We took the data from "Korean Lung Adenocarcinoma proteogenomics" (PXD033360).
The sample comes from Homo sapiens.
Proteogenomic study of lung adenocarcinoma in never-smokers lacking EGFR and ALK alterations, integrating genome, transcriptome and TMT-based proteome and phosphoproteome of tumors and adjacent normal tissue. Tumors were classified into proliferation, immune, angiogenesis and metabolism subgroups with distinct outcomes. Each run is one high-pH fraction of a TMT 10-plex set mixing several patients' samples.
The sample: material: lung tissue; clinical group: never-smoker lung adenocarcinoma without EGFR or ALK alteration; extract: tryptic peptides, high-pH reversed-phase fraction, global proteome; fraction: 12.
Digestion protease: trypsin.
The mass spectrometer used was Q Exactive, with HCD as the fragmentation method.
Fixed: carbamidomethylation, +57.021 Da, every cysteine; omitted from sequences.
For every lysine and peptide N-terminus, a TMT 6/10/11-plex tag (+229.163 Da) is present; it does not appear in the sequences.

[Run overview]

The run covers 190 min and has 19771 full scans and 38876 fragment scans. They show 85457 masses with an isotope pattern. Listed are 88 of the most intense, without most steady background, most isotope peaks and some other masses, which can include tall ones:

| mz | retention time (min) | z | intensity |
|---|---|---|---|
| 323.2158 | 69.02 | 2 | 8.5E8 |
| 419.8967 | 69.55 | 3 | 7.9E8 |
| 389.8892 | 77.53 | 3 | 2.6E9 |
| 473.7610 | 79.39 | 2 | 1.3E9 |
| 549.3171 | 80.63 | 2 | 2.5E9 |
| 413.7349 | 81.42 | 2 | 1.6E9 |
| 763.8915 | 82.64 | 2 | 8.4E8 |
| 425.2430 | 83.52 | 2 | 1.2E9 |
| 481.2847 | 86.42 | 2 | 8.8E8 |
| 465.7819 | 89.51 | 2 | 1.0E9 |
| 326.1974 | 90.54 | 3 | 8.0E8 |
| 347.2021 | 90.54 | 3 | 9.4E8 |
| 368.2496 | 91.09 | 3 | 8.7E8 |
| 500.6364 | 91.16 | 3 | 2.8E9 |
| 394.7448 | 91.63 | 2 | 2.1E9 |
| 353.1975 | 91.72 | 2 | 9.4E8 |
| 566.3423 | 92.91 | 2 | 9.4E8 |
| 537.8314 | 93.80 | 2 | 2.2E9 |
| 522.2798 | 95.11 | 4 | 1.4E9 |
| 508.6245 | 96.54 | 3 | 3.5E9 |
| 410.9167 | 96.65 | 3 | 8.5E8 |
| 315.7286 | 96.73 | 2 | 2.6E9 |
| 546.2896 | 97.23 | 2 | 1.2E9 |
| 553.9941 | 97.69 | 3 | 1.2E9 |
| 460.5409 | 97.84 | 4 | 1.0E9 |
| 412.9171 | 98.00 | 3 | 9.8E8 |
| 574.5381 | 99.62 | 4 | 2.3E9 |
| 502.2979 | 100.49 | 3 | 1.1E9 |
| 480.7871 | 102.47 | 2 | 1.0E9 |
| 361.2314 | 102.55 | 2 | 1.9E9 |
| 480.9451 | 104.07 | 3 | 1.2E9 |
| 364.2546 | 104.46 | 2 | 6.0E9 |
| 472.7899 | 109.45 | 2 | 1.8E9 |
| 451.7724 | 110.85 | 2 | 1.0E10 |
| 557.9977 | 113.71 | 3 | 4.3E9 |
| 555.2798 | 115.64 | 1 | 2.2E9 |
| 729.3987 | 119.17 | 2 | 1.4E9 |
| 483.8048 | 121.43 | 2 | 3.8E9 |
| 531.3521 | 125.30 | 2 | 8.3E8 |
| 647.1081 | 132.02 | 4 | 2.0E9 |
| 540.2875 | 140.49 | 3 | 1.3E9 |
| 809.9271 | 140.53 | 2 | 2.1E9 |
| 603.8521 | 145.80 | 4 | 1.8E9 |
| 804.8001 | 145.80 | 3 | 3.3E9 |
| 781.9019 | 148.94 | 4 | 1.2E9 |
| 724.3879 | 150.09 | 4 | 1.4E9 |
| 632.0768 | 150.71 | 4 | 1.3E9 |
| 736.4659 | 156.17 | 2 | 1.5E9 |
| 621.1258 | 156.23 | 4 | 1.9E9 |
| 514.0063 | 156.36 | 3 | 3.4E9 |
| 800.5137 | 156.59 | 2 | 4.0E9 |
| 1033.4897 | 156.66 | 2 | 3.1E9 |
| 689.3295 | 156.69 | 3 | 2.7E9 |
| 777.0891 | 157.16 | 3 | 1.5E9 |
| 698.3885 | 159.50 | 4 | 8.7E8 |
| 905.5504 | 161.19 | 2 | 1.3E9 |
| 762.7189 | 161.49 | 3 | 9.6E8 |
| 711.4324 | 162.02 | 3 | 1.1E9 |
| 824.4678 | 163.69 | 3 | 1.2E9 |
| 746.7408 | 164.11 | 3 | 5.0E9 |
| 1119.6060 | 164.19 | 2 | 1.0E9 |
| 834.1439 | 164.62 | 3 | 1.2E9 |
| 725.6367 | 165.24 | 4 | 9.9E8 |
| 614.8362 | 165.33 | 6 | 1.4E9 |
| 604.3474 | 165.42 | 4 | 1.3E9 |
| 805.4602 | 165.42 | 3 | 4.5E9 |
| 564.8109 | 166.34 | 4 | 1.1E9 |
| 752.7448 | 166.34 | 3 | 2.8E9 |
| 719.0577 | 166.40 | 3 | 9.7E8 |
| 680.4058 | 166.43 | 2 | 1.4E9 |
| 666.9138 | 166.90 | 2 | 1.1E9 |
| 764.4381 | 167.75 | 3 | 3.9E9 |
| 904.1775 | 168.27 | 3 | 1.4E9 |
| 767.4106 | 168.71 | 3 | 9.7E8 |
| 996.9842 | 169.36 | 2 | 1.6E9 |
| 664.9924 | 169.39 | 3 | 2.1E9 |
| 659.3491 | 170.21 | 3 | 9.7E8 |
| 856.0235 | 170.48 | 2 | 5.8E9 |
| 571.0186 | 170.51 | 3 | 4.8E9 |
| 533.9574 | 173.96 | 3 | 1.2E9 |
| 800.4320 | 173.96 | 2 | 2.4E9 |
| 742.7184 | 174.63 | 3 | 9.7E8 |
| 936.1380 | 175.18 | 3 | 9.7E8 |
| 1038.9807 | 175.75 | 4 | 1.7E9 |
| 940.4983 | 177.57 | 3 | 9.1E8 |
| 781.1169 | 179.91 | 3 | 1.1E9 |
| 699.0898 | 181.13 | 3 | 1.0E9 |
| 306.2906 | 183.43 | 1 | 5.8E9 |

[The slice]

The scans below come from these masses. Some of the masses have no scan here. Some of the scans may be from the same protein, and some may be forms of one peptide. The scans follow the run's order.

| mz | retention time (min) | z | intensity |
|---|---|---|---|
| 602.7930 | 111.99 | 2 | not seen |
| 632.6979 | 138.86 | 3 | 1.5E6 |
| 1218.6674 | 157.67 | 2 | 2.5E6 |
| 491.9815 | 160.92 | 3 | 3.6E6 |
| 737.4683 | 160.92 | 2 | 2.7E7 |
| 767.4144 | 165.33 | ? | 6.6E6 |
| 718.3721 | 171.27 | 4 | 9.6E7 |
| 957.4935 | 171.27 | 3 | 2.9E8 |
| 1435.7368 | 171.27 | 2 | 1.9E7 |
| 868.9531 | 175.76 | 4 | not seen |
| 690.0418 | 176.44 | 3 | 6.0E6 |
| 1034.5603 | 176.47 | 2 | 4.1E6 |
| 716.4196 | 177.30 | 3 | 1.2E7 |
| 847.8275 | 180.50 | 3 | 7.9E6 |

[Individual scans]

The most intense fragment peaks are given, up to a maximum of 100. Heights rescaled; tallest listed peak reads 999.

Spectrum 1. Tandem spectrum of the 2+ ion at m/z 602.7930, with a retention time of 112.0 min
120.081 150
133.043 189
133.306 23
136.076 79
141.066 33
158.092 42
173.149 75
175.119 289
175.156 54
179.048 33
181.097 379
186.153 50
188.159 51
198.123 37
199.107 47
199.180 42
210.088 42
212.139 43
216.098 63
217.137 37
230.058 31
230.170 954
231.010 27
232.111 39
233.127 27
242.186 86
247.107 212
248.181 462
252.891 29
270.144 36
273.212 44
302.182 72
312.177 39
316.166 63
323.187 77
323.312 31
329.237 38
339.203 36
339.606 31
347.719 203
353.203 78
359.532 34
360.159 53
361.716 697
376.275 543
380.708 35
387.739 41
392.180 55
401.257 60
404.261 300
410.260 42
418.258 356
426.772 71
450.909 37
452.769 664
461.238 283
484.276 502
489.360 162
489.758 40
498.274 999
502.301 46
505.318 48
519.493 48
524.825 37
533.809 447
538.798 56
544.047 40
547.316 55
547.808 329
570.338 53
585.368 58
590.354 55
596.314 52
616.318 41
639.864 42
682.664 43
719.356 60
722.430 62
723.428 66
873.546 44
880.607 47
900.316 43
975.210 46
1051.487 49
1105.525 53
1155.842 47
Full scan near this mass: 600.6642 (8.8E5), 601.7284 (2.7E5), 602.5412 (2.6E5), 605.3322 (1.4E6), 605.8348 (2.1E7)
Matched peaks: no assignments
Candidates, best first: unassigned

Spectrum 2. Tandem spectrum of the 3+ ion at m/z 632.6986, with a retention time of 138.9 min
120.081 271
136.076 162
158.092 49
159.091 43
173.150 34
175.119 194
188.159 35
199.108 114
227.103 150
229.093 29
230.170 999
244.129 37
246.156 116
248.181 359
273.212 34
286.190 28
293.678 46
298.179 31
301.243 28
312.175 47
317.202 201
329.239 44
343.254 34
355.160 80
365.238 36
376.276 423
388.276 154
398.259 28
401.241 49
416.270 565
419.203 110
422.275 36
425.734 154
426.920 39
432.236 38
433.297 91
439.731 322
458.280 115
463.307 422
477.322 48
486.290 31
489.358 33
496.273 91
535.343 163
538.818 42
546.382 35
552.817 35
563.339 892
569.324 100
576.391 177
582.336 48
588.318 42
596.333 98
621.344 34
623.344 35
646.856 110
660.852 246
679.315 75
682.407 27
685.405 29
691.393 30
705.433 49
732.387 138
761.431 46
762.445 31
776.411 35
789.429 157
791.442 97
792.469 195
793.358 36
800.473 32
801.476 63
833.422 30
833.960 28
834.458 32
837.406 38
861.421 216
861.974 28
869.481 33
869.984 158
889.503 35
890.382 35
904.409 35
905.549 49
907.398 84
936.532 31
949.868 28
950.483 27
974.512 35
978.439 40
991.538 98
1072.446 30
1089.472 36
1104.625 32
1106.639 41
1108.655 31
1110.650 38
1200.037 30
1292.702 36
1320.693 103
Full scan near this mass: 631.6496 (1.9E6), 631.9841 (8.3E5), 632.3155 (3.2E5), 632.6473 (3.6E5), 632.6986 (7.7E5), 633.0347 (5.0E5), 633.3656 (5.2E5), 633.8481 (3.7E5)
Matched peaks: y1+ +K (376.28), y2+ +S (463.31), y3+ +I (576.39), y4+ +E (705.43), y5+ +S (792.47), y6+ +I (905.55), b3++ +AER (293.68), b5++ +YE (439.73), b6+ +I (991.54), b6++ (496.27), b7+ +I (1104.63), b7++ (552.82), b8++ +S (596.33), b9+ +E (1320.69), b9++ (660.85), b3-NH3+ (569.32), b4-NH3+ (732.39), b5-NH3+ (861.42), b6-NH3+ (974.51), a1+ (273.21), a9+ (1292.70), imm(Y) (136.08), intact tag (230.17)
Candidates, best first:
- AERYEIISEISK, probability 99%

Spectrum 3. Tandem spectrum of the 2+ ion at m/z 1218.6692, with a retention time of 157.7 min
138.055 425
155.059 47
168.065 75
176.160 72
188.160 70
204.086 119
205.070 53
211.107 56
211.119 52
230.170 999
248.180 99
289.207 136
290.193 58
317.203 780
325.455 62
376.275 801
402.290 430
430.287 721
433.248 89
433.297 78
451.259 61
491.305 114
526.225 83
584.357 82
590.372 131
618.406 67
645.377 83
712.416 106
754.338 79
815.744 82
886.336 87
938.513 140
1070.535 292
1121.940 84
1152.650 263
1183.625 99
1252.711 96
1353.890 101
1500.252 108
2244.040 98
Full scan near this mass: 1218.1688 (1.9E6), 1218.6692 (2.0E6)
Matched peaks: y1+ +K (376.28), y2+ +D (491.31), y3+ +V (590.37), y6+ +GYQ (938.51), y8+ +LT (1152.65), b1+ +S (317.20), b2+ +L (430.29), b4+ +PG (584.36), b5+ +Q (712.42), b8+ +NED (1070.54), b9+ +L (1183.63), a1+ (289.21), a2+ (402.29), int. PGQNE (526.23), intact tag (230.17)
Candidates, best first:
- SLPGQNEDLVLTGYQVDK at M+2, probability 99%

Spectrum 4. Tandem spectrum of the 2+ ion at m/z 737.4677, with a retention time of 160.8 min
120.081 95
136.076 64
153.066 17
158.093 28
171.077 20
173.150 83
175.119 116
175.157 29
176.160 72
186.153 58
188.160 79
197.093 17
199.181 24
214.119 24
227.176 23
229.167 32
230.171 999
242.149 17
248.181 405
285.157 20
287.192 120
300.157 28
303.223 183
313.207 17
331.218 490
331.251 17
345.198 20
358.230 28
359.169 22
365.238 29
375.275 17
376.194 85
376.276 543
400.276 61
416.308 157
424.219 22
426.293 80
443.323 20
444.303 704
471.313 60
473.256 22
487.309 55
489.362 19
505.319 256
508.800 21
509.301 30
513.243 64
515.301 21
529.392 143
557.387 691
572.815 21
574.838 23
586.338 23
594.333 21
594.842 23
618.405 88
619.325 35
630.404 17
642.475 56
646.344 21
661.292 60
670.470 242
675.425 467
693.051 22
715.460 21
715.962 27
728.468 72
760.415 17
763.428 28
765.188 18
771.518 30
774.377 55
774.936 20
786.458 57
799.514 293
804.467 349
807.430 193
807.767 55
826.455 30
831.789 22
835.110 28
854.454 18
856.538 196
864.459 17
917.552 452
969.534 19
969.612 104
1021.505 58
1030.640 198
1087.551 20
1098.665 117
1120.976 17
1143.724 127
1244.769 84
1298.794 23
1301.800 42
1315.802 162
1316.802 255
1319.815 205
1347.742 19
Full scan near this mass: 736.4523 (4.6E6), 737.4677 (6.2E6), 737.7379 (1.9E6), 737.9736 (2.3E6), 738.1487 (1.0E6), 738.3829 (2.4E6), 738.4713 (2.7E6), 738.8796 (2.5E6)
Matched peaks: y1+ +K (376.28), y2+ +E (505.32), y3+ +L (618.41), y4+ +G (675.43), y5+ +E (804.47), y6+ +L (917.55), y7+ +I (1030.64), y8+ +L (1143.72), b1+ +T (331.22), b2+ +L (444.30), b3+ +I (557.39), b4+ +L (670.47), b5+ +E (799.51), b6+ +G (856.54), b7+ +L (969.61), b8+ +E (1098.67), y2-H2O+ (487.31), y5-H2O+ (786.46), b2-H2O+ (426.29), a1+ (303.22), a2+ (416.31), a3+ (529.39), a4+ (642.48), a5+ (771.52), parent-H2O++ (728.47), int. LI-CO (199.18), int. LI (227.18), int. LEG (300.16), intact tag (230.17)
Candidates, best first:
- TLILEGLEK, probability 99%

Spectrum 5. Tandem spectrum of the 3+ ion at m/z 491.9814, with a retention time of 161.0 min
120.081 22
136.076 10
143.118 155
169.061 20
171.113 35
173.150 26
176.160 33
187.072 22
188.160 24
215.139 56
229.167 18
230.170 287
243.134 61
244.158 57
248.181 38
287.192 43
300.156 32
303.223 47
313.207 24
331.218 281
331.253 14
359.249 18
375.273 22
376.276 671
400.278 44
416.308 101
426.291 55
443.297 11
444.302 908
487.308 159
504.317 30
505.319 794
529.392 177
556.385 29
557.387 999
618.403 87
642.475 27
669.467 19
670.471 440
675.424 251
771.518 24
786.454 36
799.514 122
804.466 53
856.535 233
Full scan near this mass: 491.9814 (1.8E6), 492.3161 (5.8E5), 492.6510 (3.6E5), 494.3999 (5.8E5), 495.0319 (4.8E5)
Same neutral mass as scan 4, at another charge and at about the same time. Recurring here: that scan's b4+, b5+, b6+, y1+, y2+, y3+, y4+ and y5+.
Matched peaks: y1+ +K (376.28), y2+ +E (505.32), y3+ +L (618.40), y4+ +G (675.42), y5+ +E (804.47), b1+ +T (331.22), b2+ +L (444.30), b3+ +I (557.39), b4+ +L (670.47), b5+ +E (799.51), b6+ +G (856.54), y1-NH3+ (359.25), y2-H2O+ (487.31), y2-H2O++ (244.16), y5-H2O+ (786.45), b2-H2O+ (426.29), a1+ (303.22), a2+ (416.31), a3+ (529.39), a4+ (642.48), a5+ (771.52), int. GL-CO (143.12), int. EG-H2O (169.06), int. GL (171.11), int. EG (187.07), int. LE-CO (215.14), int. LE (243.13), int. LEG (300.16), intact tag (230.17)
Candidates, best first:
- TLILEGLEK, probability 99%

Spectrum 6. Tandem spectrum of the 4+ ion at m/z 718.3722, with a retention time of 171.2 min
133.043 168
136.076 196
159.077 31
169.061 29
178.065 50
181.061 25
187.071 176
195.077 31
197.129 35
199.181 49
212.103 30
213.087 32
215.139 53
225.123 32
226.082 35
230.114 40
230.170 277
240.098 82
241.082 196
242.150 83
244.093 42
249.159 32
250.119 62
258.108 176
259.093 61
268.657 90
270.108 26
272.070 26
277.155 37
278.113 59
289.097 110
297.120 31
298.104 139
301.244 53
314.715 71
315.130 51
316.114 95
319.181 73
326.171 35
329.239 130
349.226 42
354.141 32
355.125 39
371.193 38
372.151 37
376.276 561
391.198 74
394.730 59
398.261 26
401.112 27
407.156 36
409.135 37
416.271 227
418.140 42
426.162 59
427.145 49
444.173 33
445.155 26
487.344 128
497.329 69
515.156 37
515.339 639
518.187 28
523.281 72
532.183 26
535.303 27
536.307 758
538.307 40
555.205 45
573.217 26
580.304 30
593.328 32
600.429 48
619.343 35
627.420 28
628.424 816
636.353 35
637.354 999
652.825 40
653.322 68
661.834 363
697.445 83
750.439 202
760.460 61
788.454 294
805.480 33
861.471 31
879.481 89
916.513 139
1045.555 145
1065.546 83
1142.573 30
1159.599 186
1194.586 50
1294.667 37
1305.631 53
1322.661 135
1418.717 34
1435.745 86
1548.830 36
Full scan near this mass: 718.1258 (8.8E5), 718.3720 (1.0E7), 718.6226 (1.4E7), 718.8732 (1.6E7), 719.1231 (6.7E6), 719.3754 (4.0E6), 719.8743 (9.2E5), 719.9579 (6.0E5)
Matched peaks: y1+ +K (376.28), y2+ +C (536.31), y2++ (268.66), y3+ +T (637.35), y3++ (319.18), y4+ +I (750.44), y5+ +E (879.48), y7+ +GE (1065.55), y8+ +E (1194.59), b1+ +V (329.24), b2+ +S (416.27), b3+ +V (515.34), b4+ +L (628.42), b5+ +C (788.45), b6+ +Q (916.51), b7+ +E (1045.56), b8+ +N (1159.60), b9+ +Y (1322.66), b10+ +L (1435.75), b11+ +I (1548.83), y3-H2O+ (619.34), y5-H2O+ (861.47), y9-H2O++ (652.83), b2-H2O+ (398.26), b3-H2O+ (497.33), b8-NH3+ (1142.57), b9-NH3+ (1305.63), b10-NH3+ (1418.72), a1+ (301.24), a3+ (487.34), a4+ (600.43), a5+ (760.46), a9+ (1294.67), int. EG-CO (159.08), int. EG-H2O (169.06), int. EG (187.07), int. IT-H2O (197.13), int. IT (215.14), int. EN-H2O (226.08), int. QE-CO (230.11), int. QE-H2O (240.10), int. EE-H2O (241.08), int. IQ (242.15), int. EN (244.09), int. YL-CO (249.16), int. NY-CO (250.12), int. QE (258.11), int. EE (259.09), int. YL (277.16), int. NY (278.11), int. CQ (289.10), int. QEG-H2O (297.12), int. EGE-H2O (298.10), int. QEG (315.13), int. EGE (316.11), int. QEN-H2O (354.14), int. IQE (371.19), int. QEN (372.15), int. NYL (391.20), int. ENY (407.16), int. CQE (418.14), int. QEGE (444.17), int. EGEE (445.16), int. CQEN (532.18), imm(C(cam)) (133.04), imm(Y) (136.08), intact tag (230.17)
Candidates, best first:
- VSVLCQENYLIQEGEEITCK, probability 99%

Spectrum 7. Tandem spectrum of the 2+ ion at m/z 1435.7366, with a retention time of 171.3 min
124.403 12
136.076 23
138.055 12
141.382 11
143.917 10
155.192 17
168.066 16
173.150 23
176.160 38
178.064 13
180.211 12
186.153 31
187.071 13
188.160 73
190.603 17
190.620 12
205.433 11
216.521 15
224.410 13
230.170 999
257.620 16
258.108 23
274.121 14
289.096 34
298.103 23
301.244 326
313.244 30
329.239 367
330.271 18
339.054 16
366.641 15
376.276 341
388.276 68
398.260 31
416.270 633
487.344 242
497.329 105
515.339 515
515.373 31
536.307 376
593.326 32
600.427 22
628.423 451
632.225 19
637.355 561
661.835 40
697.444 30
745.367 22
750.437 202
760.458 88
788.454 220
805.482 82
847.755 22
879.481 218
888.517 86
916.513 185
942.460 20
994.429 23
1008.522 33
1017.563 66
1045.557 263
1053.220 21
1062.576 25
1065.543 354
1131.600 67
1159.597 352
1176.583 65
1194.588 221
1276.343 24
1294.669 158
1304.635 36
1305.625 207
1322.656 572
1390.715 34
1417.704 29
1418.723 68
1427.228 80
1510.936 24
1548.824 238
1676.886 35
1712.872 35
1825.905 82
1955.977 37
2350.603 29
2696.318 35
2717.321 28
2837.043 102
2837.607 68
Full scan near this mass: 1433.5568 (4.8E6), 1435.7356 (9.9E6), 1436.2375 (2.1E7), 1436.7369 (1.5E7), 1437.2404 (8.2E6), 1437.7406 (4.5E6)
The same neutral mass as scan 6, at another charge and at about the same time. The peaks in common include that scan's b11+, y1+, y2+, y3+, y4+, y5+, y7+ and y8+.
Matched peaks: y1+ +K (376.28), y2+ +C (536.31), y3+ +T (637.36), y4+ +I (750.44), y5+ +E (879.48), y6+ +E (1008.52), y7+ +G (1065.54), y8+ +E (1194.59), y13+ (1825.91), b1+ +V (329.24), b2+ +S (416.27), b3+ +V (515.34), b4+ +L (628.42), b5+ +C (788.45), b6+ +Q (916.51), b7+ +E (1045.56), b8+ +N (1159.60), b9+ +Y (1322.66), b11+ +LI (1548.82), b12+ +Q (1676.89), y8-H2O+ (1176.58), b2-H2O+ (398.26), b3-H2O+ (497.33), b9-NH3+ (1305.63), b10-NH3+ (1418.72), a1+ (301.24), a2+ (388.28), a3+ (487.34), a4+ (600.43), a5+ (760.46), a6+ (888.52), a7+ (1017.56), a8+ (1131.60), a9+ (1294.67), parent-NH3++ (1427.23), int. EG (187.07), int. QE (258.11), int. LC (274.12), int. CQ (289.10), imm(Y) (136.08), intact tag (230.17)
Candidates, best first:
- VSVLCQENYLIQEGEEITCK, probability 99%

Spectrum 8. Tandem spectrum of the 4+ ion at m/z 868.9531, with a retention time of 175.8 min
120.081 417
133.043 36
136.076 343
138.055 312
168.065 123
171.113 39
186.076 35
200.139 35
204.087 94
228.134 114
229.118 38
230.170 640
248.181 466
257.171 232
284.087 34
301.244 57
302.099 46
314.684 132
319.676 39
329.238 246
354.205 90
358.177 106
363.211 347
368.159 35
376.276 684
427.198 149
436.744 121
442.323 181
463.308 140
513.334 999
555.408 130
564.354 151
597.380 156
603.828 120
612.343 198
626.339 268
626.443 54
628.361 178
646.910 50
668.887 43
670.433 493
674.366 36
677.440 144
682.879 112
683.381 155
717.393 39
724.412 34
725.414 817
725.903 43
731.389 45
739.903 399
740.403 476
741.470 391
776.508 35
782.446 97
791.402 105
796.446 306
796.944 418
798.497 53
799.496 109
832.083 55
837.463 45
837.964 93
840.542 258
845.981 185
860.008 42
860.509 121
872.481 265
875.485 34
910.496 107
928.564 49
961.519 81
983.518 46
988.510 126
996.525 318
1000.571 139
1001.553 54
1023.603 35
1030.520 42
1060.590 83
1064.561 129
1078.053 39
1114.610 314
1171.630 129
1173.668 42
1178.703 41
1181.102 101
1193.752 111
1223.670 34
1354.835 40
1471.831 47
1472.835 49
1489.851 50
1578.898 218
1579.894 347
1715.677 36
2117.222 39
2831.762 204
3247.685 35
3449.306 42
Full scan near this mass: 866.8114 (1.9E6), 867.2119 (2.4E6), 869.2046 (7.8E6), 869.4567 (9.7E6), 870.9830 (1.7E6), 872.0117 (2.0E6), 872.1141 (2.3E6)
Matched peaks: y1+ +K (376.28), y2+ +H (513.33), y2++ (257.17), y3+ +D (628.36), y3++ (314.68), y4+ +P (725.41), y4++ (363.21), y5+ +F (872.48), y5++ (436.74), y8+ +GLE (1171.63), b1+ +V (329.24), b2+ +L (442.32), b3+ +L (555.41), b4+ +D (670.43), b5+ +A (741.47), b6+ +V (840.54), b7+ +C (1000.57), b8+ +N (1114.61), b9++ +H (626.34), b10++ +L (682.88), b11++ +N (739.90), b12++ +L (796.45), b13++ +V (845.98), b14++ +E (910.50), b16++ +GD (996.53), b17++ +Y (1078.05), y4-H2O++ (354.21), y6-H2O+ (983.52), b10-NH3++ (674.37), b11-NH3++ (731.39), b13-NH3++ (837.46), a1+ (301.24), int. AV (171.11), int. LN-CO (200.14), int. LN (228.13), int. LD (229.12), int. EGD-H2O (284.09), int. EGD (302.10), int. YFG (368.16), imm(F) (120.08), imm(C(cam)) (133.04), imm(Y) (136.08), intact tag (230.17), b10++ isotope (683.38), b11++ isotope (740.40), b12++ isotope (796.94)
Candidates, best first:
- VLLDAVCNHLNLVEGDYFGLEFPDHK, probability 99%

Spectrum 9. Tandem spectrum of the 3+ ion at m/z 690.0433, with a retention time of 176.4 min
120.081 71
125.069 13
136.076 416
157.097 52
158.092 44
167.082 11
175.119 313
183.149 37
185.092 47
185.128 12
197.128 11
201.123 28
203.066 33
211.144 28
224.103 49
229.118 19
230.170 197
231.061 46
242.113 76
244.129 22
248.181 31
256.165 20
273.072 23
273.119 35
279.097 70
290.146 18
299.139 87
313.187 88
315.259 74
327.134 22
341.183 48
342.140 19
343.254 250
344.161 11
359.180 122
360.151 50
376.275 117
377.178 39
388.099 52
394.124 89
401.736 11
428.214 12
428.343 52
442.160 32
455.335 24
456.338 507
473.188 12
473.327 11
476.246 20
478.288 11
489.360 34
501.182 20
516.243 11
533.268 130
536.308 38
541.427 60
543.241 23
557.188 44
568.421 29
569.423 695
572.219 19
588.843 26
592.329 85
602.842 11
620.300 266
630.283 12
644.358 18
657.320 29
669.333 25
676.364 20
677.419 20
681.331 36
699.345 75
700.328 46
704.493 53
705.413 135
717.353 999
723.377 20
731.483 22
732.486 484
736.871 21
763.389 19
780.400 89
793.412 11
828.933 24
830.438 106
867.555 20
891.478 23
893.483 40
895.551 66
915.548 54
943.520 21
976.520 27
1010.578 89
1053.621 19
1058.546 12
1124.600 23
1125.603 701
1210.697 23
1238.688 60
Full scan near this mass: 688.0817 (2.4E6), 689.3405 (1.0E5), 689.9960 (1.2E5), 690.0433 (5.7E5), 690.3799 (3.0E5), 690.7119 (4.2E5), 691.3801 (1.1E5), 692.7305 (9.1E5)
Matched peaks: y1+ +R (175.12), y2+ +D (290.15), y3+ +S (377.18), y4+ +V (476.25), y5+ +G (533.27), y6+ +S (620.30), y7+ +P (717.35), y7++ (359.18), y8+ +L (830.44), y9+ +L (943.52), y10+ +D (1058.55), b1+ +L (343.25), b2+ +L (456.34), b3+ +I (569.42), b4+ +Y (732.49), b5+ +Y (895.55), b6+ +D (1010.58), b7+ +D (1125.60), b8+ +L (1238.69), y1-NH3+ (158.09), y2-NH3+ (273.12), y3-NH3+ (360.15), y5-NH3+ (516.24), y7-H2O+ (699.35), y7-NH3+ (700.33), a1+ (315.26), a2+ (428.34), a3+ (541.43), a4+ (704.49), a5+ (867.56), a8+ (1210.70), int. GV (157.10), int. PS-H2O (167.08), int. LP-CO (183.15), int. PS (185.09), int. DL-CO (201.12), int. SD (203.07), int. LP (211.14), int. PSG-H2O (224.10), int. DL (229.12), int. DD (231.06), int. PSG (242.11), int. SGV (244.13), int. YD (279.10), int. YY-CO (299.14), int. YY (327.13), int. PSGV (341.18), int. YDD (394.12), int. PSGVS (428.21), int. YYD (442.16), int. PSGVSD (543.24), int. YYDD (557.19), imm(Y) (136.08), intact tag (230.17)
Candidates, best first:
- LLIYYDDLLPSGVSDR, probability 99%

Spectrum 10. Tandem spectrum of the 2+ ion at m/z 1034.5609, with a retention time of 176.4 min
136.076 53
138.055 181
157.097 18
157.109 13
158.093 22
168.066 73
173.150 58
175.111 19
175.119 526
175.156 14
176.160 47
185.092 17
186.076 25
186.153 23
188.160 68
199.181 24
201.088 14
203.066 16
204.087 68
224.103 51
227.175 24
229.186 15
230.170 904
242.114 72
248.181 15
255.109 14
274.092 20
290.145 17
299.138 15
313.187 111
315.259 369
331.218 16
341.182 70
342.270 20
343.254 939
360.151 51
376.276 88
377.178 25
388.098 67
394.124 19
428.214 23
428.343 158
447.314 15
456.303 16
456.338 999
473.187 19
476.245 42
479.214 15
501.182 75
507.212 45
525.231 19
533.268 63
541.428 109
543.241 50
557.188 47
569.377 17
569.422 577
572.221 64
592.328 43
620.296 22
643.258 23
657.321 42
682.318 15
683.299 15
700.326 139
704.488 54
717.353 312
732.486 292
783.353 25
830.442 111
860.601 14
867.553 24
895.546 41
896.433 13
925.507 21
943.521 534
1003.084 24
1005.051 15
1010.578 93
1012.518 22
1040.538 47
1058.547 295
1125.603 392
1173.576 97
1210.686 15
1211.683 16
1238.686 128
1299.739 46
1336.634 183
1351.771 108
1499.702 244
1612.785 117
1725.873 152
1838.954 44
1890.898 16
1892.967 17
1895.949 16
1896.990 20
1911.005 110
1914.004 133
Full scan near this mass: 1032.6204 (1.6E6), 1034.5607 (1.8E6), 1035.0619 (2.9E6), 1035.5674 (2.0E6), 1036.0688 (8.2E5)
Same neutral mass as scan 9, in a different charge state and at about the same time. Shared peaks include scan 9's y3+, y4+, y5+, y6+, y7+, y8+, y9+ and y10+.
Matched peaks: y1+ +R (175.12), y2+ +D (290.15), y3+ +S (377.18), y4+ +V (476.25), y5+ +G (533.27), y6+ +S (620.30), y7+ +P (717.35), y8+ +L (830.44), y9+ +L (943.52), y10+ +D (1058.55), y11+ +D (1173.58), y12+ +Y (1336.63), y13+ +Y (1499.70), y14+ +I (1612.79), y15+ +L (1725.87), b1+ +L (343.25), b2+ +L (456.34), b3+ +I (569.42), b4+ +Y (732.49), b5+ +Y (895.55), b6+ +D (1010.58), b7+ +D (1125.60), b8+ +L (1238.69), b9+ +L (1351.77), y1-H2O+ (157.11), y1-NH3+ (158.09), y3-NH3+ (360.15), y7-NH3+ (700.33), y9-H2O+ (925.51), y10-H2O+ (1040.54), a1+ (315.26), a2+ (428.34), a3+ (541.43), a4+ (704.49), a5+ (867.55), a8+ (1210.69), int. GV (157.10), int. PS (185.09), int. LI-CO (199.18), int. SD (203.07), int. PSG-H2O (224.10), int. LI (227.18), int. PSG (242.11), int. PSGV (341.18), int. YDD (394.12), int. PSGVS (428.21), int. YDDL (507.21), int. PSGVSD (543.24), int. YYDD (557.19), imm(Y) (136.08), intact tag (230.17), a8+ isotope (1211.68)
Candidates, best first:
- LLIYYDDLLPSGVSDR, probability 99%

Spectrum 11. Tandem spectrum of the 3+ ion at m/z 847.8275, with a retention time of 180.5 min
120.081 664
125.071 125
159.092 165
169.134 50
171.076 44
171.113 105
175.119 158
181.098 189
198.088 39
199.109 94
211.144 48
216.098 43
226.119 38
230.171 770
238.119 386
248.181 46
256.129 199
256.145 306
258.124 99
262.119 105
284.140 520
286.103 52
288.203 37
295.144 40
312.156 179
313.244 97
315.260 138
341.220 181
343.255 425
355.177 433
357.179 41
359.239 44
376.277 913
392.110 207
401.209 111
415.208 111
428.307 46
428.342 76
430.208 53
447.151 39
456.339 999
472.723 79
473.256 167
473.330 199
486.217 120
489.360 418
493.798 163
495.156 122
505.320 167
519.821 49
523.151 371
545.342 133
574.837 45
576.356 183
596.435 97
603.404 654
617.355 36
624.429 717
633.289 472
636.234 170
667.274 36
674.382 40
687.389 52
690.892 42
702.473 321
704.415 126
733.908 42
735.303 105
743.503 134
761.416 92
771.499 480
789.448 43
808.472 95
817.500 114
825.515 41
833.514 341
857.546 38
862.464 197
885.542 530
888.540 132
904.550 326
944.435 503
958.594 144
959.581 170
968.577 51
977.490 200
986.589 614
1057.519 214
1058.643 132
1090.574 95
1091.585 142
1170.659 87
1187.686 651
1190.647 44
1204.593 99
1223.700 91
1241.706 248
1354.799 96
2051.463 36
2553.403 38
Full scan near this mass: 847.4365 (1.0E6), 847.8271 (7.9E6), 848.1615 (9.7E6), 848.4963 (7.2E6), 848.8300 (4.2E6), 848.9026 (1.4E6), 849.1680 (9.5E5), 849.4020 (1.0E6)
Matched peaks: y1+ +K (376.28), y2+ +L (489.36), y3+ +N (603.40), y4+ +V (702.47), y5+ +M (833.51), y6+ +A (904.55), y8+ +PW (1187.69), b1+ +L (343.26), b2+ +L (456.34), b4+ +PA (624.43), b5+ +F (771.50), b6+ +N (885.54), b7+ +T (986.59), b10+ +PTG (1241.71), b11+ +I (1354.80), y8-NH3+ (1170.66), b7-H2O+ (968.58), b10-H2O+ (1223.70), a1+ (315.26), a2+ (428.34), a4+ (596.44), a5+ (743.50), a6+ (857.55), a7+ (958.59), int. GI (171.11), int. TP-H2O (181.10), int. NT-H2O (198.09), int. TP (199.11), int. LP (211.14), int. NT (216.10), int. PTG-H2O (238.12), int. PTG (256.13), int. PW-CO (256.15), int. WA (258.12), int. FN (262.12), int. PW (284.14), int. PWA (355.18), int. TPTG (357.18), int. PAFN (430.21), int. PWAM (486.22), imm(F) (120.08), imm(W) (159.09), intact tag (230.17)
Candidates, best first:
- LLPAFNTPTGIPWAMVNLK, probability 99%

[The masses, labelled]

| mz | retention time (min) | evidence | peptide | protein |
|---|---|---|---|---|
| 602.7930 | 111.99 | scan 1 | unassigned | - |
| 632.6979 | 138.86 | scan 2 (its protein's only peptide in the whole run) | AERYEIISEISK | DOCK11 (rests on one peptide) |
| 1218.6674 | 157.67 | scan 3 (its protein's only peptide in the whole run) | SLPGQNEDLVLTGYQVDK at M+2 | CSTA (rests on one peptide) |
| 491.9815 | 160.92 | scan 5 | TLILEGLEK | VWA8 |
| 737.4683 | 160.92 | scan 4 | TLILEGLEK | VWA8 |
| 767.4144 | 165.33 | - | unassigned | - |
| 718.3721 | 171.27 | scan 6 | VSVLCQENYLIQEGEEITCK | CFH |
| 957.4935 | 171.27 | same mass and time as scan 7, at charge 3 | VSVLCQENYLIQEGEEITCK | CFH |
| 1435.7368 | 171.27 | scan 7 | VSVLCQENYLIQEGEEITCK | CFH |
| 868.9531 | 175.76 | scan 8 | VLLDAVCNHLNLVEGDYFGLEFPDHK | FARP1 |
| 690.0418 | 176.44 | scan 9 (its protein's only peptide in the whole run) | LLIYYDDLLPSGVSDR | IGLV1-36 (rests on one peptide) |
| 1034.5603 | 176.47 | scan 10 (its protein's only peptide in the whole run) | LLIYYDDLLPSGVSDR | IGLV1-36 (rests on one peptide) |
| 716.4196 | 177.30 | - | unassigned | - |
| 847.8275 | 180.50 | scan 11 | LLPAFNTPTGIPWAMVNLK | MAN1A2 |